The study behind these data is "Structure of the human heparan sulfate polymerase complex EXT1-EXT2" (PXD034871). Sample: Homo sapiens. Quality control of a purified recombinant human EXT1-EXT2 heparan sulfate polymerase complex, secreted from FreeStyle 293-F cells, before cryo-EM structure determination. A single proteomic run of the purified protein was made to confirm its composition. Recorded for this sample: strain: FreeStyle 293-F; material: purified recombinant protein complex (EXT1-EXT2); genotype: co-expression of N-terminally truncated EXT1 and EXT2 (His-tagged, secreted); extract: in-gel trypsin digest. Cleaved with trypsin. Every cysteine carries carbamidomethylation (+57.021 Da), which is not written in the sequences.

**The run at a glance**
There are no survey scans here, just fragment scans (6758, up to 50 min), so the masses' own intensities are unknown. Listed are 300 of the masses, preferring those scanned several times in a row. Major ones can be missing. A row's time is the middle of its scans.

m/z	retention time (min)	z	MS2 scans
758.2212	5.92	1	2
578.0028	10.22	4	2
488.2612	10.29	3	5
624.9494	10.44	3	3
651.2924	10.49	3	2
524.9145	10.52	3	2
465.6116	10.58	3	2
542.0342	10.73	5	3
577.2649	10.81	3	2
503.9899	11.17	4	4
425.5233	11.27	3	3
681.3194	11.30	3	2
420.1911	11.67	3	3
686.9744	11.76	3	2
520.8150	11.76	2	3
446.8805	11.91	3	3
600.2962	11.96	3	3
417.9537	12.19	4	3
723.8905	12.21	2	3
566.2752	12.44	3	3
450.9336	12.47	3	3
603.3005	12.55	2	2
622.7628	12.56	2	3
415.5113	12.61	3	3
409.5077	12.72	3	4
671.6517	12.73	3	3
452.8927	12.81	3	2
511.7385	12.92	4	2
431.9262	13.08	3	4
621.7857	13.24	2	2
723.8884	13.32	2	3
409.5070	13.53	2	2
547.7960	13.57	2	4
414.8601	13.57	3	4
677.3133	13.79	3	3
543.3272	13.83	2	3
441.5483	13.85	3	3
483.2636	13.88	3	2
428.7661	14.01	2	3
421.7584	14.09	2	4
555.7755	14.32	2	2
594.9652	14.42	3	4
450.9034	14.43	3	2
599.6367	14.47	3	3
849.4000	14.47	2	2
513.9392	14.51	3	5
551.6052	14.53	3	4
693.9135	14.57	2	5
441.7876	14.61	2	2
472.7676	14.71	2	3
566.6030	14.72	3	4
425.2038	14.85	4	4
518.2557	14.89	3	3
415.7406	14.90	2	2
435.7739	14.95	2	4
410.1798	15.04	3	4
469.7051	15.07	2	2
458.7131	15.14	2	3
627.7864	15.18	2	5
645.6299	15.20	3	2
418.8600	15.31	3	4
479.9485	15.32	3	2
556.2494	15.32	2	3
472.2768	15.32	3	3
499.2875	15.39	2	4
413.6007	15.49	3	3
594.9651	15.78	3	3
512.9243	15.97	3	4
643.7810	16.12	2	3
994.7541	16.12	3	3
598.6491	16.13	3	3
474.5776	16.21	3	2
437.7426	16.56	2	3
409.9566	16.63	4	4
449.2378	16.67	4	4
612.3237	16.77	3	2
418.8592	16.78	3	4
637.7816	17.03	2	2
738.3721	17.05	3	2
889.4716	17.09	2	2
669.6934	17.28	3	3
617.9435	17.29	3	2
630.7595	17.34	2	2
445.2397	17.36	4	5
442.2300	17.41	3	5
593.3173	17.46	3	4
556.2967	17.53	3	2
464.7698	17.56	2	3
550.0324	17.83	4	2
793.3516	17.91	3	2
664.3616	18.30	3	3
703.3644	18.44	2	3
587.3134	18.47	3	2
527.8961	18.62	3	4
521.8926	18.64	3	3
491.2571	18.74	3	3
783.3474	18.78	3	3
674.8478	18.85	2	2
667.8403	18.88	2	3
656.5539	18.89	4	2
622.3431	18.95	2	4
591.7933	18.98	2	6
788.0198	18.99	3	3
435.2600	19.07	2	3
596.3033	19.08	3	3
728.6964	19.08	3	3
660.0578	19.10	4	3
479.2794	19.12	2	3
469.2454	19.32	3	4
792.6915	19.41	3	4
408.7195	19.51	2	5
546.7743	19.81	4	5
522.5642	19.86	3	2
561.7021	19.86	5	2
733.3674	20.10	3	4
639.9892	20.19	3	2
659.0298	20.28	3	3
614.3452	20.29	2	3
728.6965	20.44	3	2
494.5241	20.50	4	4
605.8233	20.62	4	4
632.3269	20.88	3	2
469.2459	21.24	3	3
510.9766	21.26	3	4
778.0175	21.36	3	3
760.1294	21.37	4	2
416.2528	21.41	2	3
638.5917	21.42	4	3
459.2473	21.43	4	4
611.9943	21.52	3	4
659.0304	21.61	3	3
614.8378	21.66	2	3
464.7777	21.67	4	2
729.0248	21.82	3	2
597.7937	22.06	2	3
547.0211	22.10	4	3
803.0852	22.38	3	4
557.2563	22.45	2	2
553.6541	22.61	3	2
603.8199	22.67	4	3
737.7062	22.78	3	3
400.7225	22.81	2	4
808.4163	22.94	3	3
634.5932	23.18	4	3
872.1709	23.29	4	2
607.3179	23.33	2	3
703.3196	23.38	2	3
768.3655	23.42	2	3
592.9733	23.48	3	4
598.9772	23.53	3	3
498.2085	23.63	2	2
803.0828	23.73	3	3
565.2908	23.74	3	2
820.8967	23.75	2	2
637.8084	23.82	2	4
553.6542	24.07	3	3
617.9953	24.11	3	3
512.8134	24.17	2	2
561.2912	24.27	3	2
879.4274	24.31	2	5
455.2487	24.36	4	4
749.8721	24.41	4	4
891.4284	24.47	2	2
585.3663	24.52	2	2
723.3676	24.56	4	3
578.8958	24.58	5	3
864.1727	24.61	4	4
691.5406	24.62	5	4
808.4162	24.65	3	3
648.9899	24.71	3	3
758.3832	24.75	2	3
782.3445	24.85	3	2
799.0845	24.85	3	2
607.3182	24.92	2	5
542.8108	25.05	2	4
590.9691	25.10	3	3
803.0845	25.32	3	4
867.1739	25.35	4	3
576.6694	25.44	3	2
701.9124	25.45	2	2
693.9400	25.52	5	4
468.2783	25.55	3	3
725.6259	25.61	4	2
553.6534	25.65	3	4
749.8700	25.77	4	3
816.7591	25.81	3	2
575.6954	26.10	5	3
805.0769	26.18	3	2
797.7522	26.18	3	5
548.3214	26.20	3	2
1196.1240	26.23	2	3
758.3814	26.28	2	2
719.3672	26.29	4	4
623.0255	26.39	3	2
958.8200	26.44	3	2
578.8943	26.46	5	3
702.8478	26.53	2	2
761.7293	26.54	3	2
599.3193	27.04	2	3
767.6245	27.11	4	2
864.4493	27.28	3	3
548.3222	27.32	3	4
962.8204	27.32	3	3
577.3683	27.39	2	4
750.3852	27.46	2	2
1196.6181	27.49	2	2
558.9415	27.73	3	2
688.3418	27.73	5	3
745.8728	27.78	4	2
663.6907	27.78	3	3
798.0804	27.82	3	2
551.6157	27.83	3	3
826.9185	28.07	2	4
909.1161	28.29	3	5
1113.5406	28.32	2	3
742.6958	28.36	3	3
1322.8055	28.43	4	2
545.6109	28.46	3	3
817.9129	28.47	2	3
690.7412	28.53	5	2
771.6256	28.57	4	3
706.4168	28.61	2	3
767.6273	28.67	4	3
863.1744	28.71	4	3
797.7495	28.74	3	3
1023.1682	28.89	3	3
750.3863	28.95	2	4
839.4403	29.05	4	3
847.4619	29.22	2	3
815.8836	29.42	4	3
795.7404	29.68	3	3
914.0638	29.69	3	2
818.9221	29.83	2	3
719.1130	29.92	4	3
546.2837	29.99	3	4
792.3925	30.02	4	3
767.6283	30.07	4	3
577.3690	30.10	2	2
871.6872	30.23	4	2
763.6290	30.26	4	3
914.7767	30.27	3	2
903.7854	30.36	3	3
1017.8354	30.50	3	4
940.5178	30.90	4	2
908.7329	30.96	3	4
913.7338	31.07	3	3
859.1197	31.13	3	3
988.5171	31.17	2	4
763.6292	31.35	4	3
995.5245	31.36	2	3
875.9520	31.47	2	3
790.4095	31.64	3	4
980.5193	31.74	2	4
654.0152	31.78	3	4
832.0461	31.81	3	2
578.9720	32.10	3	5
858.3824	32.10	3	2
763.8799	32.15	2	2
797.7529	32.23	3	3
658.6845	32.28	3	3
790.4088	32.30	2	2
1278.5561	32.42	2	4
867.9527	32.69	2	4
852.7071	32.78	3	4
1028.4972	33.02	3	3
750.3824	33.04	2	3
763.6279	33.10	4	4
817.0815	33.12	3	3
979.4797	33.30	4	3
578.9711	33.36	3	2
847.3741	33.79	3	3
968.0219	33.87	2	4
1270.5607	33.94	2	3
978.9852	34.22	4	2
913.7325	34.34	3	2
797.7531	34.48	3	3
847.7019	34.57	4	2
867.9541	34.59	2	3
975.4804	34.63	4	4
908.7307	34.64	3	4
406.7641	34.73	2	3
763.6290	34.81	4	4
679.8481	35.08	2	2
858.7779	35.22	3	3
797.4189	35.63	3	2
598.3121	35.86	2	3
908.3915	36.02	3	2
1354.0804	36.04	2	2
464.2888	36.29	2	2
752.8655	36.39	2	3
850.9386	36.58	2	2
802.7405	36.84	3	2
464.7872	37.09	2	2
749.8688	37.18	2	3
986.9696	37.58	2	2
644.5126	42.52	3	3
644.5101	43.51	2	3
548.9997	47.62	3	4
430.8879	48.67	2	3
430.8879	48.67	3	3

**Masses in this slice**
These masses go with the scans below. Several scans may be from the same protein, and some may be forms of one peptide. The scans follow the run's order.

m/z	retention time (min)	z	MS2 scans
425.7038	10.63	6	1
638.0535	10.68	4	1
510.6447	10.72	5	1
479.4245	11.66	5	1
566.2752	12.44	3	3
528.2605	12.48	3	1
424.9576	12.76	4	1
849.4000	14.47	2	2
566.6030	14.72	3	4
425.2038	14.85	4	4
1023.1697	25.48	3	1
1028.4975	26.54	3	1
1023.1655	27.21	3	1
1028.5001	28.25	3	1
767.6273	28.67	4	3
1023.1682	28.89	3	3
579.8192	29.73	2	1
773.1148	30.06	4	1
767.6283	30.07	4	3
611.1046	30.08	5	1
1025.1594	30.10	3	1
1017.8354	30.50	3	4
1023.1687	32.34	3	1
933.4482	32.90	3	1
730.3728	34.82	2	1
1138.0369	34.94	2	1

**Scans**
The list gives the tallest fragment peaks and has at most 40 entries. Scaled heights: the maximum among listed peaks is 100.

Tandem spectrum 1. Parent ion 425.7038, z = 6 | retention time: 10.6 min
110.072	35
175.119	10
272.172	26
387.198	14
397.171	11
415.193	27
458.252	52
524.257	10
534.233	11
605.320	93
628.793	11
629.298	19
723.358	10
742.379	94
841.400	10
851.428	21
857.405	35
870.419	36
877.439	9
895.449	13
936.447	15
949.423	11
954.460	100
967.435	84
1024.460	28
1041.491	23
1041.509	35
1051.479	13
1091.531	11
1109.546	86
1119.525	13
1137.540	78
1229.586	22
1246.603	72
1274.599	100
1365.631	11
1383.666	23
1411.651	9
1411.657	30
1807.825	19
Best hit: REEHSGRN[Deamidated]GLHHPSPDHFWPR - 0.95
Protein: Exostosin-1 (EXT1, Q16394)
Interpreted peaks: 1274.599 = b_11+, 954.460 = y_7+, 742.379 = y_5+, 605.320 = y_4+, 1109.546 = a_10+, 967.435 = b_8+, 1137.540 = b_10+, 1246.603 = a_11+, 458.252 = y_3+, 110.072 = imm H, 857.405 = y_6+, 1411.657 = b_12+, 1024.460 = b_9+, 415.193 = b_3+, 272.172 = y_2+, 1041.491 = y_8+, 1383.666 = a_12+, 1807.825 = b_16+, 936.447 = y_7-H2O+, 387.198 = a_3+, 1119.525 = b_10-H2O+, 628.793 = b_11-H2O++, 397.171 = internal PSPD, 949.423 = b_8-H2O+, 534.233 = internal PSPDH, 175.119 = y_1+

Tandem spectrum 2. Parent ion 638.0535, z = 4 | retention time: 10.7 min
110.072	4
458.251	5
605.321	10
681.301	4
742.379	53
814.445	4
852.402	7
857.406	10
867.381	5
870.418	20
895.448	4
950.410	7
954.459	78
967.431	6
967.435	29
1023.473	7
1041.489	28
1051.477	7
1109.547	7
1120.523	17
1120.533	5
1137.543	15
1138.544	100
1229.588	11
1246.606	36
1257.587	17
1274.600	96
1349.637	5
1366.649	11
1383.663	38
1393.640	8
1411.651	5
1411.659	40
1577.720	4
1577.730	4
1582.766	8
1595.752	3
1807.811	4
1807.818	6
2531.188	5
The same neutral mass as scan 1, at another charge and at about the same time. Shared peaks include scan 1's b_12+, b_16+, y_3+, y_4+, y_5+, y_6+, y_7+ and y_8+.
Best hit: REEHSGRN[Deamidated]GLHHPSPDHFWPR - 0.95
Protein: Exostosin-1 (EXT1, Q16394)
Interpreted peaks: 1138.544 = y_9+, 1274.600 = b_11+, 954.459 = y_7+, 742.379 = y_5+, 1411.659 = b_12+, 1383.663 = a_12+, 1246.606 = a_11+, 967.435 = b_8+, 1041.489 = y_8+, 1120.523 = b_10-NH3+, 1137.543 = b_10+, 605.321 = y_4+, 857.406 = y_6+, 1582.766 = y_13+, 1393.640 = b_12-H2O+, 852.402 = b_7+, 1023.473 = y_8-H2O+, 1109.547 = a_10+, 950.410 = b_8-NH3+, 1807.818 = b_16+, 458.251 = y_3+, 1120.533 = y_9-H2O+, 1577.730 = b_14-H2O+, 110.072 = imm H, 681.301 = internal PSPDHF, 1595.752 = b_14+

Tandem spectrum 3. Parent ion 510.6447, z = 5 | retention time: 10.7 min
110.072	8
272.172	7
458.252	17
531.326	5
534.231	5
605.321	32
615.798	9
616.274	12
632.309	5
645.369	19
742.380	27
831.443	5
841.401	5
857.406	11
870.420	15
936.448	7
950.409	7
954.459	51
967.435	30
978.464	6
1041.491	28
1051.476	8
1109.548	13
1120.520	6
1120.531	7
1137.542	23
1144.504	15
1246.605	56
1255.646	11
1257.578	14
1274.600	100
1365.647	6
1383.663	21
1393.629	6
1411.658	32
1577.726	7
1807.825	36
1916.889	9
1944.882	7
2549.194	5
The same neutral mass as scan 2, in a different charge state and at about the same time. Shared peaks include that scan's b_12+, b_16+, y_3+, y_4+, y_5+, y_6+, y_7+ and y_8+.
Best hit: REEHSGRN[Deamidated]GLHHPSPDHFWPR - 0.95
Protein: Exostosin-1 (EXT1, Q16394)
Interpreted peaks: 1274.600 = b_11+, 1246.605 = a_11+, 954.459 = y_7+, 1807.825 = b_16+, 1411.658 = b_12+, 605.321 = y_4+, 967.435 = b_8+, 1041.491 = y_8+, 742.380 = y_5+, 1137.542 = b_10+, 1383.663 = a_12+, 458.252 = y_3+, 1257.578 = b_11-NH3+, 1109.548 = a_10+, 857.406 = y_6+, 1916.889 = a_17+, 110.072 = imm H, 950.409 = b_8-NH3+, 1944.882 = b_17+, 1577.726 = b_14-H2O+, 1120.531 = y_9-H2O+, 936.448 = y_7-H2O+, 272.172 = y_2+, 1120.520 = b_10-NH3+, 2549.194 = precursor+, 534.231 = internal PSPDH

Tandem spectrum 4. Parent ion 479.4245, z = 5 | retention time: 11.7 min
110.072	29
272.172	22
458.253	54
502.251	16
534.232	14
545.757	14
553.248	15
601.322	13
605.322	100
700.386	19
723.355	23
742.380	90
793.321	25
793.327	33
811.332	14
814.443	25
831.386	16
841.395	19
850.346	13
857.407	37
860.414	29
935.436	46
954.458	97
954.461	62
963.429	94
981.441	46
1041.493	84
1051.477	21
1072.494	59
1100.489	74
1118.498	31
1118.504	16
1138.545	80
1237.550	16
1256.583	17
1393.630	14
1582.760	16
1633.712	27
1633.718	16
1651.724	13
Relative to scan 1, this peptide measures about 156.09 Da lighter. The peaks in common include that scan's y_2+, y_3+, y_4+, y_5+, y_6+, y_7+ and y_8+. Moved by the same mass: that scan's b_8+ to 811.332 (b_7+ here), b_10+ to 981.441 (b_9+ here), b_11+ to 1118.498 (b_10+ here), b_16+ to 1651.724 (b_15+ here).
Best hit: EEHSGRN[Deamidated]GLHHPSPDHFWPR - 0.95
Protein: Exostosin-1 (EXT1, Q16394)
Interpreted peaks: 605.322 = y_4+, 954.458 = y_7+, 963.429 = b_9-H2O+, 742.380 = y_5+, 1041.493 = y_8+, 1138.545 = y_9+, 1100.489 = b_10-H2O+, 458.253 = y_3+, 981.441 = b_9+, 857.407 = y_6+, 1118.498 = b_10+, 110.072 = imm H, 1633.712 = b_15-H2O+, 793.321 = b_7-H2O+, 272.172 = y_2+, 1237.550 = b_11-H2O+, 1582.760 = y_13+, 811.332 = b_7+, 534.232 = internal PSPDH, 850.346 = b_8-H2O+, 1651.724 = b_15+

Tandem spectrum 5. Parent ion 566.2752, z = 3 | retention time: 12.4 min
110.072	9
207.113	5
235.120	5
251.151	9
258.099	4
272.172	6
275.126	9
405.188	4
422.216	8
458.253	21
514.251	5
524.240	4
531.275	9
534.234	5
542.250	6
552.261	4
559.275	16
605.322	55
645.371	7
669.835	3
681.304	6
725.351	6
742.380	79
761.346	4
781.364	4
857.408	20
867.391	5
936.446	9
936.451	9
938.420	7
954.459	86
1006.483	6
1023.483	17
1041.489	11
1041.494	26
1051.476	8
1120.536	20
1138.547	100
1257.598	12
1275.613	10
Against scan 4, this peptide measures about 696.28 Da lighter. Recurring here: that scan's y_2+, y_3+, y_4+, y_5+, y_6+, y_7+, y_8+ and y_9+. Moved by the same mass: scan 4's b_10+ to 422.216 (b_4+ here).
Best hit: NGLHHPSPDHFWPR - 0.99
Protein: Exostosin-1 (EXT1, Q16394)
Interpreted peaks: 1138.547 = y_9+, 954.459 = y_7+, 742.380 = y_5+, 605.322 = y_4+, 458.253 = y_3+, 1120.536 = y_9-H2O+, 857.408 = y_6+, 1023.483 = y_8-H2O+, 559.275 = b_5+, 1257.598 = y_10-H2O+, 1041.489 = y_8+, 1275.613 = y_10+, 110.072 = imm H, 275.126 = internal HH, 936.446 = y_7-H2O+, 251.151 = internal LH, 422.216 = b_4+, 938.420 = b_9-NH3+, 272.172 = y_2+, 725.351 = b_7-H2O+, 681.304 = internal PSPDHF, 542.250 = b_5-NH3+, 534.234 = internal PSPDH, 235.120 = internal HP, 405.188 = b_4-NH3+

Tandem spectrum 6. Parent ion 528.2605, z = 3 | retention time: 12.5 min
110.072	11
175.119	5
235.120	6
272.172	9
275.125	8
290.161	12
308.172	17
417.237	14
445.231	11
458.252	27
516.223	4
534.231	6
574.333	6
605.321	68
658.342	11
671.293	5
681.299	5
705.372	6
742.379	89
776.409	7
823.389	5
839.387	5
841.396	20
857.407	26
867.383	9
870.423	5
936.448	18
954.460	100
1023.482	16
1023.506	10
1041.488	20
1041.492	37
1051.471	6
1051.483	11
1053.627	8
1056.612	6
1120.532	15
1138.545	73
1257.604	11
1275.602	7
Compared with scan 5, the neutral mass is about 114.04 Da lighter. The peaks in common include scan 5's y_3+, y_4+, y_5+, y_6+, y_7+, y_8+, y_9+ and y_10+. Moved by the same mass: that scan's b_4+ to 308.172 (b_3+ here), b_5+ to 445.231 (b_4+ here).
Best hit: GLHHPSPDHFWPR - 0.99
Protein: Exostosin-1 (EXT1, Q16394)
Interpreted peaks: 954.460 = y_7+, 742.379 = y_5+, 1138.545 = y_9+, 605.321 = y_4+, 1041.492 = y_8+, 458.252 = y_3+, 857.407 = y_6+, 841.396 = b_8+, 936.448 = y_7-H2O+, 308.172 = b_3+, 1023.482 = y_8-H2O+, 1120.532 = y_9-H2O+, 417.237 = a_4+, 290.161 = b_3-H2O+, 1257.604 = y_10-H2O+, 445.231 = b_4+, 110.072 = imm H, 272.172 = y_2+, 275.125 = internal HH, 1275.602 = y_10+, 534.231 = internal PSPDH, 235.120 = internal HP, 823.389 = b_8-H2O+, 681.299 = internal PSPDHF, 175.119 = y_1+

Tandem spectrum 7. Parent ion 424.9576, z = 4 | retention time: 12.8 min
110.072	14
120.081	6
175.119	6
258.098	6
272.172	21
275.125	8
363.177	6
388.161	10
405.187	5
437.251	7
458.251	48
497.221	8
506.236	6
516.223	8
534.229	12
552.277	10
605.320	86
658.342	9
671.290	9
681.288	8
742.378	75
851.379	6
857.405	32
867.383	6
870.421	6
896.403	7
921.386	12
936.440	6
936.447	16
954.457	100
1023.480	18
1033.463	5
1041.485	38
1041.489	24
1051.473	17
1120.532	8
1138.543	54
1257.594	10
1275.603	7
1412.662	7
Same neutral mass as scan 5, in a different charge state and at about the same time. Recurring here: scan 5's y_3+, y_4+, y_5+, y_6+, y_7+, y_8+, y_9+ and y_10+.
Best hit: NGLHHPSPDHFWPR - 0.99
Protein: Exostosin-1 (EXT1, Q16394)
Interpreted peaks: 954.457 = y_7+, 605.320 = y_4+, 742.378 = y_5+, 1138.543 = y_9+, 458.251 = y_3+, 857.405 = y_6+, 1041.489 = y_8+, 272.172 = y_2+, 1023.480 = y_8-H2O+, 936.447 = y_7-H2O+, 110.072 = imm H, 534.229 = internal PSPDH, 1257.594 = y_10-H2O+, 1120.532 = y_9-H2O+, 275.125 = internal HH, 1275.603 = y_10+, 1412.662 = y_11+, 120.081 = imm F, 175.119 = y_1+, 363.177 = b_7-H2O++, 405.187 = b_4-NH3+

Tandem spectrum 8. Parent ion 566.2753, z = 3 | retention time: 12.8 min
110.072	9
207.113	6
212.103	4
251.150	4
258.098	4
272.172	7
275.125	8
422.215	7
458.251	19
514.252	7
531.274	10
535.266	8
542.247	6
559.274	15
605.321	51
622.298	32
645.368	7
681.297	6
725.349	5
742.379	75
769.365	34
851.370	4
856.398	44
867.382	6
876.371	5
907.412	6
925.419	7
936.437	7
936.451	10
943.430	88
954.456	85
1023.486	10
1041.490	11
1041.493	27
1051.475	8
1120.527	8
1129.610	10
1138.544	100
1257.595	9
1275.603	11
The same precursor as scan 5 and at about the same time. The peaks in common include that scan's y_2+, y_3+, y_4+, y_5+, y_7+, y_8+, y_9+ and y_10+.
Best hit: NGLHHPSPDHFWPR - 0.99
Protein: Exostosin-1 (EXT1, Q16394)
Interpreted peaks: 1138.544 = y_9+, 954.456 = y_7+, 742.379 = y_5+, 605.321 = y_4+, 458.251 = y_3+, 559.274 = b_5+, 1041.490 = y_8+, 1275.603 = y_10+, 936.451 = y_7-H2O+, 1023.486 = y_8-H2O+, 110.072 = imm H, 1257.595 = y_10-H2O+, 275.125 = internal HH, 1120.527 = y_9-H2O+, 422.215 = b_4+, 272.172 = y_2+, 542.247 = b_5-NH3+, 681.297 = internal PSPDHF, 725.349 = b_7-H2O+, 251.150 = internal LH

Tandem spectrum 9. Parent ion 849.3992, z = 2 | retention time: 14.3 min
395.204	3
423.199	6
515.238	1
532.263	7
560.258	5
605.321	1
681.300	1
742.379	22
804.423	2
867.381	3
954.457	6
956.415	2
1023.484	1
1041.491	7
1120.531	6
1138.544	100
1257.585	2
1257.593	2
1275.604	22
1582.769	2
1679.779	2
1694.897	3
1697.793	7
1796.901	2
Relative to scan 8, the neutral mass is about 0.98 Da heavier. Recurring here: that scan's y_4+, y_5+, y_7+, y_8+, y_9+ and y_10+. Moved by the same mass: that scan's b_4+ to 423.199, b_5+ to 560.258.
Best hit: N[Deamidated]GLHHPSPDHFWPR - 0.98
Protein: Exostosin-1 (EXT1, Q16394)
Interpreted peaks: 1138.544 = y_9+, 742.379 = y_5+, 1275.604 = y_10+, 1041.491 = y_8+, 1697.793 = precursor+, 532.263 = a_5+, 423.199 = b_4+, 1120.531 = y_9-H2O+, 954.457 = y_7+, 560.258 = b_5+, 395.204 = a_4+, 1582.769 = y_13+, 956.415 = b_9+, 1257.593 = y_10-H2O+, 1023.484 = y_8-H2O+, 681.300 = internal PSPDHF, 605.321 = y_4+

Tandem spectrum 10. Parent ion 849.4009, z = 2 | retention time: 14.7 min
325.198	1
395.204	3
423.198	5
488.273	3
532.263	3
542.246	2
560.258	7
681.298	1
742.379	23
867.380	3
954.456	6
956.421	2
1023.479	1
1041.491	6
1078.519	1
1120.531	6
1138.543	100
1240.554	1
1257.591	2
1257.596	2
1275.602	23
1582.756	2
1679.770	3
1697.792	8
The same precursor as scan 9 and at about the same time. Shared peaks include that scan's b_5+, b_9+, y_5+, y_7+, y_8+, y_9+, y_10+ and y_13+.
Best hit: N[Deamidated]GLHHPSPDHFWPR - 0.98
Protein: Exostosin-1 (EXT1, Q16394)
Interpreted peaks: 1138.543 = y_9+, 742.379 = y_5+, 1275.602 = y_10+, 1697.792 = precursor+, 560.258 = b_5+, 1041.491 = y_8+, 1120.531 = y_9-H2O+, 954.456 = y_7+, 423.198 = b_4+, 532.263 = a_5+, 395.204 = a_4+, 1582.756 = y_13+, 542.246 = b_5-H2O+, 956.421 = b_9+, 1257.591 = y_10-H2O+, 681.298 = internal PSPDHF, 1023.479 = y_8-H2O+, 1240.554 = b_11+

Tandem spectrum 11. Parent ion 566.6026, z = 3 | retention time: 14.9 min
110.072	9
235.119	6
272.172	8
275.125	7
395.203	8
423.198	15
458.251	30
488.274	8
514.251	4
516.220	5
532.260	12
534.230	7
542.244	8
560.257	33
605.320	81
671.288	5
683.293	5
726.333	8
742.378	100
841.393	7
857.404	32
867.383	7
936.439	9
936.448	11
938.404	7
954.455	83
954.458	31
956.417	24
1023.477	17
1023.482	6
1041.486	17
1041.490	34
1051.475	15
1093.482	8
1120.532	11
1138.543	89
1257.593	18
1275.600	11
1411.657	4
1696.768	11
The same neutral mass as scan 10, in a different charge state and at about the same time. Recurring here: scan 10's b_4+, b_5+, b_9+, y_5+, y_7+, y_8+, y_9+ and y_10+.
Best hit: N[Deamidated]GLHHPSPDHFWPR - 0.95
Protein: Exostosin-1 (EXT1, Q16394)
Interpreted peaks: 742.378 = y_5+, 1138.543 = y_9+, 605.320 = y_4+, 1041.490 = y_8+, 560.257 = b_5+, 857.404 = y_6+, 954.458 = y_7+, 458.251 = y_3+, 956.417 = b_9+, 1257.593 = y_10-H2O+, 1023.477 = y_8-H2O+, 423.198 = b_4+, 532.260 = a_5+, 936.448 = y_7-H2O+, 1120.532 = y_9-H2O+, 1275.600 = y_10+, 110.072 = imm H, 395.203 = a_4+, 272.172 = y_2+, 726.333 = b_7-H2O+, 542.244 = b_5-H2O+, 1093.482 = b_10+, 275.125 = internal HH, 534.230 = internal PSPDH, 938.404 = b_9-H2O+, 841.393 = b_8+, 235.119 = internal HP, 683.293 = internal PDHFW

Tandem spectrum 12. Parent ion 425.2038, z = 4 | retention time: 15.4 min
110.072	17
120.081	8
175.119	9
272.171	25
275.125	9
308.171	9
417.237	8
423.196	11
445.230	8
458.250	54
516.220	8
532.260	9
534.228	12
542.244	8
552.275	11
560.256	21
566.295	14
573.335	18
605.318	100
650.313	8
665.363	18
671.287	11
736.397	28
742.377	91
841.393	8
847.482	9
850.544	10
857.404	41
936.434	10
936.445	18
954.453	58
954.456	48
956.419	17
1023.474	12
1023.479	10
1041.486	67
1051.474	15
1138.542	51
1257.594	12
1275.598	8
Same neutral mass as scan 11, in a different charge state. The peaks in common include scan 11's y_3+, y_4+, y_5+, y_6+, y_7+, y_8+, y_9+ and y_10+.
Best hit: N[Deamidated]GLHHPSPDHFWPR - 0.85
Protein: Exostosin-1 (EXT1, Q16394)
Interpreted peaks: 605.318 = y_4+, 742.377 = y_5+, 1041.486 = y_8+, 458.250 = y_3+, 1138.542 = y_9+, 954.456 = y_7+, 857.404 = y_6+, 272.171 = y_2+, 560.256 = b_5+, 936.445 = y_7-H2O+, 110.072 = imm H, 956.419 = b_9+, 534.228 = internal PSPDH, 1257.594 = y_10-H2O+, 423.196 = b_4+, 1023.479 = y_8-H2O+, 275.125 = internal HH, 175.119 = y_1+, 308.171 = internal GLH, 532.260 = a_5+, 841.393 = b_8+, 1275.598 = y_10+, 120.081 = imm F, 445.230 = internal GLHH, 542.244 = b_5-H2O+

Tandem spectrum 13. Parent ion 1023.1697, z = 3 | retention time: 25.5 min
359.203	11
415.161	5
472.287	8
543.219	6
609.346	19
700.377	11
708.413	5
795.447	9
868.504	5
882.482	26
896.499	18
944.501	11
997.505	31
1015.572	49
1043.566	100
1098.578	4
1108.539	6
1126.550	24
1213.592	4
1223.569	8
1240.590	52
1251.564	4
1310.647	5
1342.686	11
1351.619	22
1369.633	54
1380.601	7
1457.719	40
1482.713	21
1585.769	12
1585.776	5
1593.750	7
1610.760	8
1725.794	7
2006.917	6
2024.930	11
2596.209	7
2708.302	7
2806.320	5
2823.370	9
Best hit: FPDALRPFVPW[Oxidation]DQLENEDSSVHISPR - 0.55; FPDALRPFVP[Oxidation]WDQLENEDSSVHISPR - 0.15
The fragments leave the site open.
Protein: Exostosin-1 (EXT1, Q16394), if the peptide is right
Interpreted peaks for the first candidate: 1043.566 = b_9+, 1369.633 = y_12+, 1240.590 = y_11+, 1015.572 = a_9+, 1457.719 = b_12+, 997.505 = y_9+, 882.482 = y_8+, 1126.550 = y_10+, 1351.619 = y_12-H2O+, 1482.713 = y_13+, 609.346 = y_5+, 2024.930 = y_17+, 1342.686 = b_11+, 359.203 = y_3+, 700.377 = b_6+, 944.501 = b_8+, 795.447 = y_7+, 2823.370 = y_24+, 1223.569 = y_11-NH3+, 472.287 = y_4+, 1725.794 = y_15+, 2596.209 = b_22+, 1593.750 = y_14-NH3+, 1108.539 = y_10-H2O+, 543.219 = internal PW[Oxidation]DQ, 2006.917 = y_17-H2O+, 1310.647 = y_22-NH3++, 708.413 = y_6+, 1585.776 = b_13+, 2806.320 = y_24-NH3+, 415.161 = internal PW[Oxidation]D

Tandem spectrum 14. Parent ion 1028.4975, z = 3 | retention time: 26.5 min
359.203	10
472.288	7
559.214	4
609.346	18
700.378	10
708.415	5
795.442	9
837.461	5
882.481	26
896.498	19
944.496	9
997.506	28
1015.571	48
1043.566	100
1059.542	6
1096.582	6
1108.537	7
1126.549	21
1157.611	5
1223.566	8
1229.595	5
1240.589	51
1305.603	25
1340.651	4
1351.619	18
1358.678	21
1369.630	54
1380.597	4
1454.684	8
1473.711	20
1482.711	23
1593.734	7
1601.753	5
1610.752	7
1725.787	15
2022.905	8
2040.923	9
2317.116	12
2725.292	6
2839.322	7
Best hit: FPDALRPFVPW[Dioxidation]DQLENEDSSVHISPR - 0.90
Protein: Exostosin-1 (EXT1, Q16394)
Interpreted peaks: 1043.566 = b_9+, 1369.630 = y_12+, 1240.589 = y_11+, 1015.571 = a_9+, 997.506 = y_9+, 882.481 = y_8+, 1482.711 = y_13+, 1126.549 = y_10+, 1358.678 = b_11+, 1473.711 = b_12+, 609.346 = y_5+, 1351.619 = y_12-H2O+, 1725.787 = y_15+, 359.203 = y_3+, 700.378 = b_6+, 944.496 = b_8+, 2040.923 = y_17+, 795.442 = y_7+, 1223.566 = y_11-NH3+, 2022.905 = y_17-H2O+, 1593.734 = y_14-NH3+, 472.288 = y_4+, 1108.537 = y_10-H2O+, 2725.292 = b_23+, 1601.753 = b_13+, 708.415 = y_6+, 559.214 = internal PW[Dioxidation]DQ

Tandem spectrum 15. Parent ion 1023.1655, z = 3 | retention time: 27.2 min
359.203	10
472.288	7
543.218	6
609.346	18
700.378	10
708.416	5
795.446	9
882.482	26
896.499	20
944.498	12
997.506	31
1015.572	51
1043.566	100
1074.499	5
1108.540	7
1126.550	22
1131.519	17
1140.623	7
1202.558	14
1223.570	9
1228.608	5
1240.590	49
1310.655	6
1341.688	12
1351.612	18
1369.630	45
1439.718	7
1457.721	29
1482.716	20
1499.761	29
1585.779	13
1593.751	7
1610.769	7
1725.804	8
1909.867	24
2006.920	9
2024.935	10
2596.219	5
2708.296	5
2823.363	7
Against scan 14, the neutral mass is about 16.00 Da lighter. Recurring here: scan 14's y_7+, y_8+, y_9+, y_10+, y_11+, y_12+, y_13+ and y_15+. Moved by the same mass: that scan's b_12+ to 1457.721, b_13+ to 1585.779, y_17+ to 2024.935.
Best hit: FPDALRPFVPW[Oxidation]DQLENEDSSVHISPR - 0.85
Protein: Exostosin-1 (EXT1, Q16394)
Interpreted peaks: 1043.566 = b_9+, 1015.572 = a_9+, 1240.590 = y_11+, 1369.630 = y_12+, 997.506 = y_9+, 1457.721 = b_12+, 882.482 = y_8+, 1909.867 = y_16-H2O+, 1126.550 = y_10+, 1482.716 = y_13+, 1351.612 = y_12-H2O+, 609.346 = y_5+, 1585.779 = b_13+, 944.498 = b_8+, 2024.935 = y_17+, 700.378 = b_6+, 359.203 = y_3+, 1223.570 = y_11-NH3+, 2006.920 = y_17-H2O+, 795.446 = y_7+, 1725.804 = y_15+, 1108.540 = y_10-H2O+, 1439.718 = b_12-H2O+, 1610.769 = y_14+, 1593.751 = y_14-NH3+, 472.288 = y_4+, 2823.363 = y_24+, 1140.623 = b_10+, 543.218 = internal PW[Oxidation]DQ, 2596.219 = b_22+, 708.416 = y_6+

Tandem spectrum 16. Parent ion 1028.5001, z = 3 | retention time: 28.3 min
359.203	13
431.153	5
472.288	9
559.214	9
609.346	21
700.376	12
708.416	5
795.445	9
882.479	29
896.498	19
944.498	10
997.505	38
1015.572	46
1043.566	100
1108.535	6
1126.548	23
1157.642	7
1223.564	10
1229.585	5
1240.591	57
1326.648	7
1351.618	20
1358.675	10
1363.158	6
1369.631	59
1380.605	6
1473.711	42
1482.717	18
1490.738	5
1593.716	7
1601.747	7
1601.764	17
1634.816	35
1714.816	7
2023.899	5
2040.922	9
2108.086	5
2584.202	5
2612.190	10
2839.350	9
The same precursor as scan 14, but 2 min later. Recurring here: scan 14's y_7+, y_8+, y_9+, y_10+, y_11+, y_12+, y_13+ and y_17+.
Best hit: FPDALRPFVPW[Dioxidation]DQLENEDSSVHISPR - 0.85
Protein: Exostosin-1 (EXT1, Q16394)
Interpreted peaks: 1043.566 = b_9+, 1369.631 = y_12+, 1240.591 = y_11+, 1015.572 = a_9+, 1473.711 = b_12+, 997.505 = y_9+, 882.479 = y_8+, 1126.548 = y_10+, 609.346 = y_5+, 1351.618 = y_12-H2O+, 1482.717 = y_13+, 1601.764 = b_13+, 359.203 = y_3+, 700.376 = b_6+, 944.498 = b_8+, 2612.190 = b_22+, 1223.564 = y_11-NH3+, 795.445 = y_7+, 472.288 = y_4+, 559.214 = internal PW[Dioxidation]DQ, 2040.922 = y_17+, 2839.350 = y_24+, 1108.535 = y_10-H2O+, 1363.158 = b_23++, 431.153 = internal PW[Dioxidation]D, 2584.202 = a_22+, 2023.899 = y_17-NH3+, 708.416 = y_6+

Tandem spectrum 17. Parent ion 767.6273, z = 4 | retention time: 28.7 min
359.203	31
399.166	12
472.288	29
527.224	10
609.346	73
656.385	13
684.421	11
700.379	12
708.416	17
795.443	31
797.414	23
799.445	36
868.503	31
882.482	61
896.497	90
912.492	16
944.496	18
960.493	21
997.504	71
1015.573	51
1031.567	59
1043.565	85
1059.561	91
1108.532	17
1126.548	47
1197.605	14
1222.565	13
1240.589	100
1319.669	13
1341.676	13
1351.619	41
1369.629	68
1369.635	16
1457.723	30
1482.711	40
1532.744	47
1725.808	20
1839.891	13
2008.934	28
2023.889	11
Best hit: FPDALRPFVPW[Oxidation]DQLENEDSSVHISPR - 0.35; FPDALRP[Oxidation]FVPWDQLENEDSSVHISPR - 0.25; FPDALRPFVP[Oxidation]WDQLENEDSSVHISPR - 0.10
The fragments leave the site open.
Protein: Exostosin-1 (EXT1, Q16394), if the peptide is right
Interpreted peaks for the first candidate: 1240.589 = y_11+, 1043.565 = b_9+, 609.346 = y_5+, 997.504 = y_9+, 882.482 = y_8+, 1015.573 = a_9+, 1126.548 = y_10+, 1351.619 = y_12-H2O+, 1482.711 = y_13+, 359.203 = y_3+, 795.443 = y_7+, 1457.723 = b_12+, 472.288 = y_4+, 1725.808 = y_15+, 944.496 = b_8+, 1108.532 = y_10-H2O+, 708.416 = y_6+, 1369.635 = y_12+, 1222.565 = y_11-H2O+, 700.379 = b_6+

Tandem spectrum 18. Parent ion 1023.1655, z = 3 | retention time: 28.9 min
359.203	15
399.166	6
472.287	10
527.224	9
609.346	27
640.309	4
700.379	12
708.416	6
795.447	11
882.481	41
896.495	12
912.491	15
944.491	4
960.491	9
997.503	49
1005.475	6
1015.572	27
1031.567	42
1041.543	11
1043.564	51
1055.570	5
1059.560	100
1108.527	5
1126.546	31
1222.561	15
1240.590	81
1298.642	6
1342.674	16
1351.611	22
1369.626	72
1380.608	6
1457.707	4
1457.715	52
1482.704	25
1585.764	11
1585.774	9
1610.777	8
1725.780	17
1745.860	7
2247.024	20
Best hit: FPDALRP[Oxidation]FVPWDQLENEDSSVHISPR - 0.40; FPDALRPFVPW[Oxidation]DQLENEDSSVHISPR - 0.25; FPDALRPFVP[Oxidation]WDQLENEDSSVHISPR - 0.05
The fragments leave the site open.
Protein: Exostosin-1 (EXT1, Q16394), if the peptide is right
Interpreted peaks for the first candidate: 1059.560 = b_9+, 1240.590 = y_11+, 1369.626 = y_12+, 1457.715 = b_12+, 997.503 = y_9+, 1031.567 = a_9+, 882.481 = y_8+, 1126.546 = y_10+, 609.346 = y_5+, 1482.704 = y_13+, 1351.611 = y_12-H2O+, 359.203 = y_3+, 700.379 = b_6+, 795.447 = y_7+, 1041.543 = b_9-H2O+, 472.287 = y_4+, 1585.774 = b_13+, 527.224 = internal PWDQ, 960.491 = b_8+, 1610.777 = y_14+, 399.166 = internal PWD, 708.416 = y_6+, 1108.527 = y_10-H2O+, 640.309 = internal PWDQL

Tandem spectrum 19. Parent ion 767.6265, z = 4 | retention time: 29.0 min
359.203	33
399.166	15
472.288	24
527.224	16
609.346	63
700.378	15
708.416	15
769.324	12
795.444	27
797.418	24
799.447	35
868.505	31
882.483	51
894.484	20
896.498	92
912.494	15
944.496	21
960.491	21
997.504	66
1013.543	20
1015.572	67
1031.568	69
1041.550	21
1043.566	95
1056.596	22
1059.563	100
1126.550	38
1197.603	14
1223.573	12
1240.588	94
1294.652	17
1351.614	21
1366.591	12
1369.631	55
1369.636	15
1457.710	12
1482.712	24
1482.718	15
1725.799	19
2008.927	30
Best hit: FPDALRPFVPW[Oxidation]DQLENEDSSVHISPR - 0.40; FPDALRP[Oxidation]FVPWDQLENEDSSVHISPR - 0.20; FPDALRPFVP[Oxidation]WDQLENEDSSVHISPR - 0.10
The fragments leave the site open.
Protein: Exostosin-1 (EXT1, Q16394), if the peptide is right
Interpreted peaks for the first candidate: 1043.566 = b_9+, 1240.588 = y_11+, 1015.572 = a_9+, 997.504 = y_9+, 609.346 = y_5+, 882.483 = y_8+, 1126.550 = y_10+, 359.203 = y_3+, 795.444 = y_7+, 472.288 = y_4+, 1351.614 = y_12-H2O+, 944.496 = b_8+, 1725.799 = y_15+, 1482.718 = y_13+, 1369.636 = y_12+, 708.416 = y_6+, 700.378 = b_6+, 1223.573 = y_11-NH3+, 1457.710 = b_12+

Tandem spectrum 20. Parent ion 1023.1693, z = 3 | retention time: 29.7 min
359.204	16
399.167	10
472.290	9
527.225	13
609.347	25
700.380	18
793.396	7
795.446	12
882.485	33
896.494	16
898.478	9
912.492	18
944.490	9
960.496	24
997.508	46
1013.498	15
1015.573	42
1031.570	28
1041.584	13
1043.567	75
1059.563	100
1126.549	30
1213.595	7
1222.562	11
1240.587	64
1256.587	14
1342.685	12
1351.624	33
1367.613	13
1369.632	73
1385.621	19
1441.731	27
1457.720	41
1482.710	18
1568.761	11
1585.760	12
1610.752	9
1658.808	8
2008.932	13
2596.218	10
The same precursor as scan 15, but 3 min later. A modification may sit on another residue here, which would move the fragments between the two sites. The peaks in common include scan 15's y_7+, y_8+, y_9+, y_10+, y_11+, y_12+, y_13+ and y_14+.
Best hit: FPDALRP[Oxidation]FVPWDQLENEDSSVHISPR - 0.60; FPDALRPFVPW[Oxidation]DQLENEDSSVHISPR - 0.05
The fragments leave the site open.
Protein: Exostosin-1 (EXT1, Q16394), if the peptide is right
Interpreted peaks for the first candidate: 1059.563 = b_9+, 1369.632 = y_12+, 1240.587 = y_11+, 997.508 = y_9+, 1457.720 = b_12+, 1351.624 = y_12-H2O+, 882.485 = y_8+, 1126.549 = y_10+, 1031.570 = a_9+, 609.347 = y_5+, 960.496 = b_8+, 700.380 = b_6+, 1482.710 = y_13+, 359.204 = y_3+, 527.225 = internal PWDQ, 2008.932 = y_17+, 795.446 = y_7+, 1585.760 = b_13+, 1342.685 = b_11+, 1222.562 = y_11-H2O+, 1568.761 = b_13-NH3+, 2596.218 = b_22+, 399.167 = internal PWD, 472.290 = y_4+, 1610.752 = y_14+, 793.396 = b_13++

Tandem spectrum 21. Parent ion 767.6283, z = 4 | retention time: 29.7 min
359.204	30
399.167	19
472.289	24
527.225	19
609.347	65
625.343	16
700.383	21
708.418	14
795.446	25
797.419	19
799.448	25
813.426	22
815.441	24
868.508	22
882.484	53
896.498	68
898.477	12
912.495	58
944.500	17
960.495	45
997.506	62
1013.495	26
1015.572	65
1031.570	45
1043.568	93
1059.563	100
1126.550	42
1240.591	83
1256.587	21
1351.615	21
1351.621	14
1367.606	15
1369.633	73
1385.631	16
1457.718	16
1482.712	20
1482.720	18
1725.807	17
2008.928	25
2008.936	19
Best hit: unassigned

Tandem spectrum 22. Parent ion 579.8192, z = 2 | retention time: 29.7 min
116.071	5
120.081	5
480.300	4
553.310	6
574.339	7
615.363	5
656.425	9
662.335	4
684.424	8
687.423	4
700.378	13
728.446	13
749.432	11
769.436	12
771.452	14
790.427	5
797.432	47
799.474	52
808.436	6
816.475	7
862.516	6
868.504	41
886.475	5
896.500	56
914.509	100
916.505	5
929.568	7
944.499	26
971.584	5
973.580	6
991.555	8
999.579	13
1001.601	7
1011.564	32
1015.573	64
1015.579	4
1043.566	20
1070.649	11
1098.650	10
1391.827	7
Against scan 15, this peptide measures about 1908.85 Da lighter. The peaks in common include that scan's b_6+, b_8+ and b_9+. Moved by the same mass: scan 15's y_24+ to 914.509 (y_8+ here).
Best hit: FPDALRPFVP - 0.99
Protein: Exostosin-1 (EXT1, Q16394)
Interpreted peaks: 914.509 = y_8+, 1015.573 = a_9+, 896.500 = y_8-H2O+, 797.432 = b_7+, 1011.564 = y_9+, 944.499 = b_8+, 1043.566 = b_9+, 728.446 = y_6+, 700.378 = b_6+, 769.436 = a_7+, 553.310 = internal PDALR, 116.071 = y_1+, 615.363 = y_5+, 916.505 = a_8+, 120.081 = imm F

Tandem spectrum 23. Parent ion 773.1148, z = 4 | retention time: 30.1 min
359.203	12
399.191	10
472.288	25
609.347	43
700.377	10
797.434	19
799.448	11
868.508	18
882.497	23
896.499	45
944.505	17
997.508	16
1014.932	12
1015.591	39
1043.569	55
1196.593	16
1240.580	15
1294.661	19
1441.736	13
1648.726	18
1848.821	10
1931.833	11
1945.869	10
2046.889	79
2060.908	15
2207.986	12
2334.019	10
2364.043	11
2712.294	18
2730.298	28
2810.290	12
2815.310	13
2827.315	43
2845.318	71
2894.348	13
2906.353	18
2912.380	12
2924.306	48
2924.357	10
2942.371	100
Relative to scan 16, this peptide measures about 5.95 Da heavier. Shared peaks include that scan's b_6+, b_8+, b_9+, y_3+, y_4+, y_5+, y_9+ and y_11+. Shifted by that mass: that scan's y_17+ to 2046.889, y_24+ to 2845.318.
Best hit: FPDALRPFVPWDQLENEDSSVHISPR and a calcium ion in place of two protons (+37.947 Da), position not fixed by the fragments - 0.90
Protein: Exostosin-1 (EXT1, Q16394)
Interpreted peaks: 2942.371 = y_25+, 2046.889 = y_17+, 2845.318 = y_24+, 1043.569 = b_9+, 2827.315 = y_24-H2O+, 609.347 = y_5+, 2730.298 = y_23+, 472.288 = y_4+, 797.434 = b_7+, 1648.726 = y_14+, 2712.294 = y_23-H2O+, 944.505 = b_8+, 997.508 = y_9+, 1240.580 = y_11+, 1441.736 = b_12+, 359.203 = y_3+, 1014.932 = y_17-H2O++, 2207.986 = b_18+, 1931.833 = y_16-H2O+, 2364.043 = b_20-H2O+, 1945.869 = b_16-H2O+, 2924.357 = y_25-H2O+, 700.377 = b_6+

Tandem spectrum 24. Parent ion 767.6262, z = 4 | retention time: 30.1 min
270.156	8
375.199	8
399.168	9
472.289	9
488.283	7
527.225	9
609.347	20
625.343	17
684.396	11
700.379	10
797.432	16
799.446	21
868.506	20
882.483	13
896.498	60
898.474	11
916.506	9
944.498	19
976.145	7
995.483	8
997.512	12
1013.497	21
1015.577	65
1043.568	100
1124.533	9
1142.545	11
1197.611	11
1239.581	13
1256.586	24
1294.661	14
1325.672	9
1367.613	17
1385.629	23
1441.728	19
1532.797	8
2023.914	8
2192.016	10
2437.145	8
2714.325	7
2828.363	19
Best hit: FPDALRPFVPWDQLENEDSSVHISP[Oxidation]R - 0.35
Protein: Exostosin-1 (EXT1, Q16394), if the peptide is right
Interpreted peaks: 1043.568 = b_9+, 1015.577 = a_9+, 1256.586 = y_11+, 1385.629 = y_12+, 1013.497 = y_9+, 944.498 = b_8+, 1441.728 = b_12+, 625.343 = y_5+, 1367.613 = y_12-H2O+, 797.432 = b_7+, 898.474 = y_8+, 1142.545 = y_10+, 700.379 = b_6+, 916.506 = a_8+, 1124.533 = y_10-H2O+, 527.225 = internal PWDQ, 399.168 = internal PWD, 995.483 = y_9-H2O+, 375.199 = y_3+, 270.156 = y_2-H2O+, 488.283 = y_4+

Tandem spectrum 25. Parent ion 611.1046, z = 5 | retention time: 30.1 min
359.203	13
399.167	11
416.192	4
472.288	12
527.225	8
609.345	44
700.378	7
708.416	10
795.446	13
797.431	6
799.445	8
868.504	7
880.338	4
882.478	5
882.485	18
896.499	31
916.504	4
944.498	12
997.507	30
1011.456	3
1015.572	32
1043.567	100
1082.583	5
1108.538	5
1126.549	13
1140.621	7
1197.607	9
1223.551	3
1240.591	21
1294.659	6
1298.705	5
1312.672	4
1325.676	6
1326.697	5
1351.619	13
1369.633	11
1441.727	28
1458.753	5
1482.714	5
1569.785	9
Against scan 15, the neutral mass is about 15.99 Da lighter. The peaks in common include scan 15's y_6+, y_7+, y_8+, y_9+, y_10+, y_11+, y_12+ and y_13+. Moved by the same mass: that scan's b_12+ to 1441.727, b_13+ to 1569.785.
Best hit: FPDALRPFVPWDQLENEDSSVHISPR - 0.99
Protein: Exostosin-1 (EXT1, Q16394)
Interpreted peaks: 1043.567 = b_9+, 609.345 = y_5+, 1015.572 = a_9+, 997.507 = y_9+, 1441.727 = b_12+, 1240.591 = y_11+, 1351.619 = y_12-H2O+, 1126.549 = y_10+, 795.446 = y_7+, 359.203 = y_3+, 472.288 = y_4+, 944.498 = b_8+, 399.167 = internal PWD, 1369.633 = y_12+, 708.416 = y_6+, 1569.785 = b_13+, 527.225 = internal PWDQ, 1140.621 = b_10+, 700.378 = b_6+, 797.431 = b_7+, 882.478 = y_8+, 1108.538 = y_10-H2O+, 1482.714 = y_13+, 1326.697 = b_11+, 1298.705 = a_11+, 916.504 = a_8+

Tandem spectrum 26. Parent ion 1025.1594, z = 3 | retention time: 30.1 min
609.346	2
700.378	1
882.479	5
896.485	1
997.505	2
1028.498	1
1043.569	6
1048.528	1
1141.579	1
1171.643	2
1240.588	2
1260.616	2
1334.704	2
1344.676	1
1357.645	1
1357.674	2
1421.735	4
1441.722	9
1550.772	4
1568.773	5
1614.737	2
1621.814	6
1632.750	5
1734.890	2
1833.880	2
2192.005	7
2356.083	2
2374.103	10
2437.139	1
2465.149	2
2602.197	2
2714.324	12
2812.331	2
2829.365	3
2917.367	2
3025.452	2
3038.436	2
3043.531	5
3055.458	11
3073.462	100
Best hit: unassigned

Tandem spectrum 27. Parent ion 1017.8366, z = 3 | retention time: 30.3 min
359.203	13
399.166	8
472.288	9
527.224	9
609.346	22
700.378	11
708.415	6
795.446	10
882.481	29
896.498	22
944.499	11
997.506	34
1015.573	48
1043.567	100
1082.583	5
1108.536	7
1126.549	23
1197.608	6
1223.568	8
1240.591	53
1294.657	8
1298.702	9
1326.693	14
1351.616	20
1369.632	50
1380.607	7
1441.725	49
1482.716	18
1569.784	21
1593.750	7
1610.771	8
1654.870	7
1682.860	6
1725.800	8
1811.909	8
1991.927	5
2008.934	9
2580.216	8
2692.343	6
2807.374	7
Same neutral mass as scan 25, at another charge and at about the same time. Shared peaks include scan 25's y_6+, y_7+, y_8+, y_9+, y_10+, y_11+, y_12+ and y_13+.
Best hit: FPDALRPFVPWDQLENEDSSVHISPR - 0.99
Protein: Exostosin-1 (EXT1, Q16394)
Interpreted peaks: 1043.567 = b_9+, 1240.591 = y_11+, 1369.632 = y_12+, 1441.725 = b_12+, 1015.573 = a_9+, 997.506 = y_9+, 882.481 = y_8+, 1126.549 = y_10+, 609.346 = y_5+, 1569.784 = b_13+, 1351.616 = y_12-H2O+, 1482.716 = y_13+, 1326.693 = b_11+, 359.203 = y_3+, 700.378 = b_6+, 944.499 = b_8+, 795.446 = y_7+, 527.224 = internal PWDQ, 2008.934 = y_17+, 472.288 = y_4+, 1298.702 = a_11+, 1223.568 = y_11-NH3+, 2580.216 = b_22+, 1811.909 = b_15+, 1725.800 = y_15+, 399.166 = internal PWD, 1610.771 = y_14+, 1108.536 = y_10-H2O+, 1654.870 = a_14+, 1593.750 = y_14-NH3+, 2807.374 = y_24+, 708.415 = y_6+, 1682.860 = b_14+, 2692.343 = y_23+

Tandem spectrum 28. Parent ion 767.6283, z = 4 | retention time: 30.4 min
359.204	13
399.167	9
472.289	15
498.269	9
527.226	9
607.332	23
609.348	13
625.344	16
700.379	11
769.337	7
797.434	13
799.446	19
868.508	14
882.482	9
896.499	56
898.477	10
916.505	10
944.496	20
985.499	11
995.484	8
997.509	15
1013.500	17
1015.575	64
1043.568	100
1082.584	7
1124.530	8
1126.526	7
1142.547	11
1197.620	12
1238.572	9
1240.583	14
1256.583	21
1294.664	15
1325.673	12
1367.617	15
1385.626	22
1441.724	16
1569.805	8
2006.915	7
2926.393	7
Same neutral mass as scan 15, at another charge, but 3 min later. A modification may sit on another residue here, which would move the fragments between the two sites. The peaks in common include that scan's b_6+, b_8+, b_9+, y_3+ and y_4+.
Best hit: FPDALRPFVPWDQLENEDSSVH[Oxidation]ISPR - 0.70
Protein: Exostosin-1 (EXT1, Q16394), if the peptide is right
Interpreted peaks: 1043.568 = b_9+, 1015.575 = a_9+, 607.332 = y_5-H2O+, 1385.626 = y_12+, 1256.583 = y_11+, 944.496 = b_8+, 1013.500 = y_9+, 1441.724 = b_12+, 625.344 = y_5+, 472.289 = y_4+, 1367.617 = y_12-H2O+, 359.204 = y_3+, 797.434 = b_7+, 700.379 = b_6+, 1142.547 = y_10+, 898.477 = y_8+, 916.505 = a_8+, 399.167 = internal PWD, 527.226 = internal PWDQ, 1238.572 = y_11-H2O+, 1569.805 = b_13+, 1124.530 = y_10-H2O+, 995.484 = y_9-H2O+, 2006.915 = y_17-H2O+

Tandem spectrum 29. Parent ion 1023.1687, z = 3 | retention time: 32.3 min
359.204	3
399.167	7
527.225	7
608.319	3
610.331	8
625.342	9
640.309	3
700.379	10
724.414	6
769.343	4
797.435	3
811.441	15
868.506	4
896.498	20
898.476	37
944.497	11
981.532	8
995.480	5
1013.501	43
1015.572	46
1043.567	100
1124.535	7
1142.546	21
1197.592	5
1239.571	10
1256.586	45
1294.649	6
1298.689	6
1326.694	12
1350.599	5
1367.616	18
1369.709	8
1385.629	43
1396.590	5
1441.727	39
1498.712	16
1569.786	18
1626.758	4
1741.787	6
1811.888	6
Same precursor as scan 15, but 5 min later. A modification may sit on another residue here, which would move the fragments between the two sites. Recurring here: that scan's b_6+, b_8+, b_9+ and y_3+.
Best hit: FPDALRPFVPWDQLENEDSSVH[Oxidation]ISPR - 0.70
Protein: Exostosin-1 (EXT1, Q16394), if the peptide is right
Interpreted peaks: 1043.567 = b_9+, 1015.572 = a_9+, 1256.586 = y_11+, 1385.629 = y_12+, 1013.501 = y_9+, 1441.727 = b_12+, 898.476 = y_8+, 1142.546 = y_10+, 1569.786 = b_13+, 1367.616 = y_12-H2O+, 1498.712 = y_13+, 811.441 = y_7+, 1326.694 = b_11+, 944.497 = b_8+, 1239.571 = y_11-NH3+, 700.379 = b_6+, 625.342 = y_5+, 527.225 = internal PWDQ, 1124.535 = y_10-H2O+, 399.167 = internal PWD, 724.414 = y_6+, 1741.787 = y_15+, 995.480 = y_9-H2O+, 1626.758 = y_14+, 797.435 = b_7+, 359.204 = y_3+, 640.309 = internal PWDQL, 608.319 = y_5-NH3+

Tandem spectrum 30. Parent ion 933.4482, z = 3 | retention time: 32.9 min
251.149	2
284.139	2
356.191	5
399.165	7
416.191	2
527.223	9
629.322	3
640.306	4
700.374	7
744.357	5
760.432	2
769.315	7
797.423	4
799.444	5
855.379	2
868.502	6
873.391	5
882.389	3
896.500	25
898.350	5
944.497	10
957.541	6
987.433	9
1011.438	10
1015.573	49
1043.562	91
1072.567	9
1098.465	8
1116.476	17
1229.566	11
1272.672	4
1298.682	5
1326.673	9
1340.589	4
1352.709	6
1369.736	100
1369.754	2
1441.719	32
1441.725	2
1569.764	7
Compared with scan 25, the neutral mass is about 253.16 Da lighter. The peaks in common include that scan's b_6+, b_7+, b_8+, b_9+, b_12+ and b_13+. Shifted by that mass: that scan's y_5+ to 356.191 (y_3+ here), y_8+ to 629.322 (y_6+ here), y_10+ to 873.391 (y_8+ here), y_11+ to 987.433 (y_9+ here), y_12+ to 1116.476 (y_10+ here).
Best hit: FPDALRPFVPWDQLENEDSSVHIS - 0.99
Protein: Exostosin-1 (EXT1, Q16394)
Interpreted peaks: 1043.562 = b_9+, 1015.573 = a_9+, 1116.476 = y_10+, 1229.566 = y_11+, 944.497 = b_8+, 987.433 = y_9+, 527.223 = internal PWDQ, 1098.465 = y_10-H2O+, 700.374 = b_6+, 399.165 = internal PWD, 1569.764 = b_13+, 356.191 = y_3+, 873.391 = y_8+, 1340.589 = y_12-NH3+, 640.306 = internal PWDQL, 797.423 = b_7+, 629.322 = y_6+, 1441.725 = b_12+, 855.379 = y_8-H2O+

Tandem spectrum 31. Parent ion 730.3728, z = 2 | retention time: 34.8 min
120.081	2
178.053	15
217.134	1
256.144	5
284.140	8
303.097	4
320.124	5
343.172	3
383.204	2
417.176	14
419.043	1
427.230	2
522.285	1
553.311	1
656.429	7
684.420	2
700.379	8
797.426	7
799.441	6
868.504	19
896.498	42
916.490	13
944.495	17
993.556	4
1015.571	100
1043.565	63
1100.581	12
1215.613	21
Against scan 22, this peptide measures about 301.11 Da heavier. Shared peaks include scan 22's b_6+, b_7+, b_8+ and b_9+. Moved by the same mass: scan 22's y_1+ to 417.176 (y_3+ here), y_8+ to 1215.613 (y_10+ here).
Best hit: FPDALRPFVPWD - 0.99
Protein: Exostosin-1 (EXT1, Q16394)
Interpreted peaks: 1015.571 = a_9+, 1043.565 = b_9+, 1215.613 = y_10+, 944.495 = b_8+, 417.176 = y_3+, 1100.581 = y_9+, 700.379 = b_6+, 797.426 = b_7+, 320.124 = y_2+, 120.081 = imm F, 383.204 = internal VPW, 217.134 = a_2+, 522.285 = b_9++, 553.311 = internal PDALR

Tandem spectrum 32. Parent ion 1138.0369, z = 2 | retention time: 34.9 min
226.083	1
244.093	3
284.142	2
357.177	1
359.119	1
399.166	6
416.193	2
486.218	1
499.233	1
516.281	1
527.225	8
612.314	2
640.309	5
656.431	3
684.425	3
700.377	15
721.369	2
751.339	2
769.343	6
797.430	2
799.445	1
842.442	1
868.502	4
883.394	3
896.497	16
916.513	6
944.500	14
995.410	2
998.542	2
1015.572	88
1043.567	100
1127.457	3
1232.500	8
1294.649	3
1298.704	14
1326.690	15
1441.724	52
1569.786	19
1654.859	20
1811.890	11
Relative to scan 30, this peptide measures about 523.26 Da lighter. The peaks in common include scan 30's b_6+, b_7+, b_8+, b_9+, b_12+ and b_13+.
Best hit: FPDALRPFVPWDQLENEDS - 0.90
Protein: Exostosin-1 (EXT1, Q16394)
Interpreted peaks: 1043.567 = b_9+, 1015.572 = a_9+, 1441.724 = b_12+, 1569.786 = b_13+, 700.377 = b_6+, 1326.690 = b_11+, 1298.704 = a_11+, 944.500 = b_8+, 1811.890 = b_15+, 1232.500 = y_10+, 527.225 = internal PWDQ, 399.166 = internal PWD, 640.309 = internal PWDQL, 244.093 = internal DQ, 721.369 = b_12++, 797.430 = b_7+, 284.142 = internal PW, 486.218 = internal DQLE, 359.119 = internal NED, 357.177 = internal DQL

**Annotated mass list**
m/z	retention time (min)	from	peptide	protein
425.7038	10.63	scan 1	REEHSGRN[Deamidated]GLHHPSPDHFWPR	EXT1
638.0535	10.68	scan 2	REEHSGRN[Deamidated]GLHHPSPDHFWPR	EXT1
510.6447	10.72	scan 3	REEHSGRN[Deamidated]GLHHPSPDHFWPR	EXT1
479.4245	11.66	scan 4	EEHSGRN[Deamidated]GLHHPSPDHFWPR	EXT1
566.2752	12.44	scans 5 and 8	NGLHHPSPDHFWPR	EXT1
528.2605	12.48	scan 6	GLHHPSPDHFWPR	EXT1
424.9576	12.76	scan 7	NGLHHPSPDHFWPR	EXT1
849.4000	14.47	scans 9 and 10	N[Deamidated]GLHHPSPDHFWPR	EXT1
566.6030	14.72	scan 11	N[Deamidated]GLHHPSPDHFWPR	EXT1
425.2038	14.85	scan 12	N[Deamidated]GLHHPSPDHFWPR	EXT1
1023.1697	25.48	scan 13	FPDALRPFVPW[Oxidation]DQLENEDSSVHISPR (uncertain)	EXT1, if the peptide is right
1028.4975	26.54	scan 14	FPDALRPFVPW[Dioxidation]DQLENEDSSVHISPR	EXT1
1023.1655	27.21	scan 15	FPDALRPFVPW[Oxidation]DQLENEDSSVHISPR	EXT1
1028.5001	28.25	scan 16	FPDALRPFVPW[Dioxidation]DQLENEDSSVHISPR	EXT1
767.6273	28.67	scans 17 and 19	FPDALRPFVPW[Oxidation]DQLENEDSSVHISPR (only a guess)	EXT1, if the peptide is right
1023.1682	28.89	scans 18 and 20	FPDALRP[Oxidation]FVPWDQLENEDSSVHISPR (uncertain)	EXT1, if the peptide is right
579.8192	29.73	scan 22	FPDALRPFVP	EXT1
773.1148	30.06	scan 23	FPDALRPFVPWDQLENEDSSVHISPR plus a calcium ion in place of two protons (+37.947 Da), site not determined	EXT1
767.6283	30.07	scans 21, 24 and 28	FPDALRPFVPWDQLENEDSSVH[Oxidation]ISPR (uncertain)	EXT1, if the peptide is right
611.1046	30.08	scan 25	FPDALRPFVPWDQLENEDSSVHISPR	EXT1
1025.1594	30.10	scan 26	unassigned	-
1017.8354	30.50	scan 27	FPDALRPFVPWDQLENEDSSVHISPR	EXT1
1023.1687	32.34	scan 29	FPDALRPFVPWDQLENEDSSVH[Oxidation]ISPR (uncertain)	EXT1, if the peptide is right
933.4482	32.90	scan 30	FPDALRPFVPWDQLENEDSSVHIS	EXT1
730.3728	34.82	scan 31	FPDALRPFVPWD	EXT1
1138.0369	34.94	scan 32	FPDALRPFVPWDQLENEDS	EXT1

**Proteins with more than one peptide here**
- Scans 1, 2, 3, 4, 5, 6, 7, 8, 9, 10, 11, 12, 14, 15, 16, 22, 23, 25, 27, 30, 31 and 32: 9 peptides of Exostosin-1 (EXT1, Q16394). These scans cover residues 37-83 of its 746 residues. Scans 13, 17, 18, 19, 20, 24, 28 and 29 may belong here too.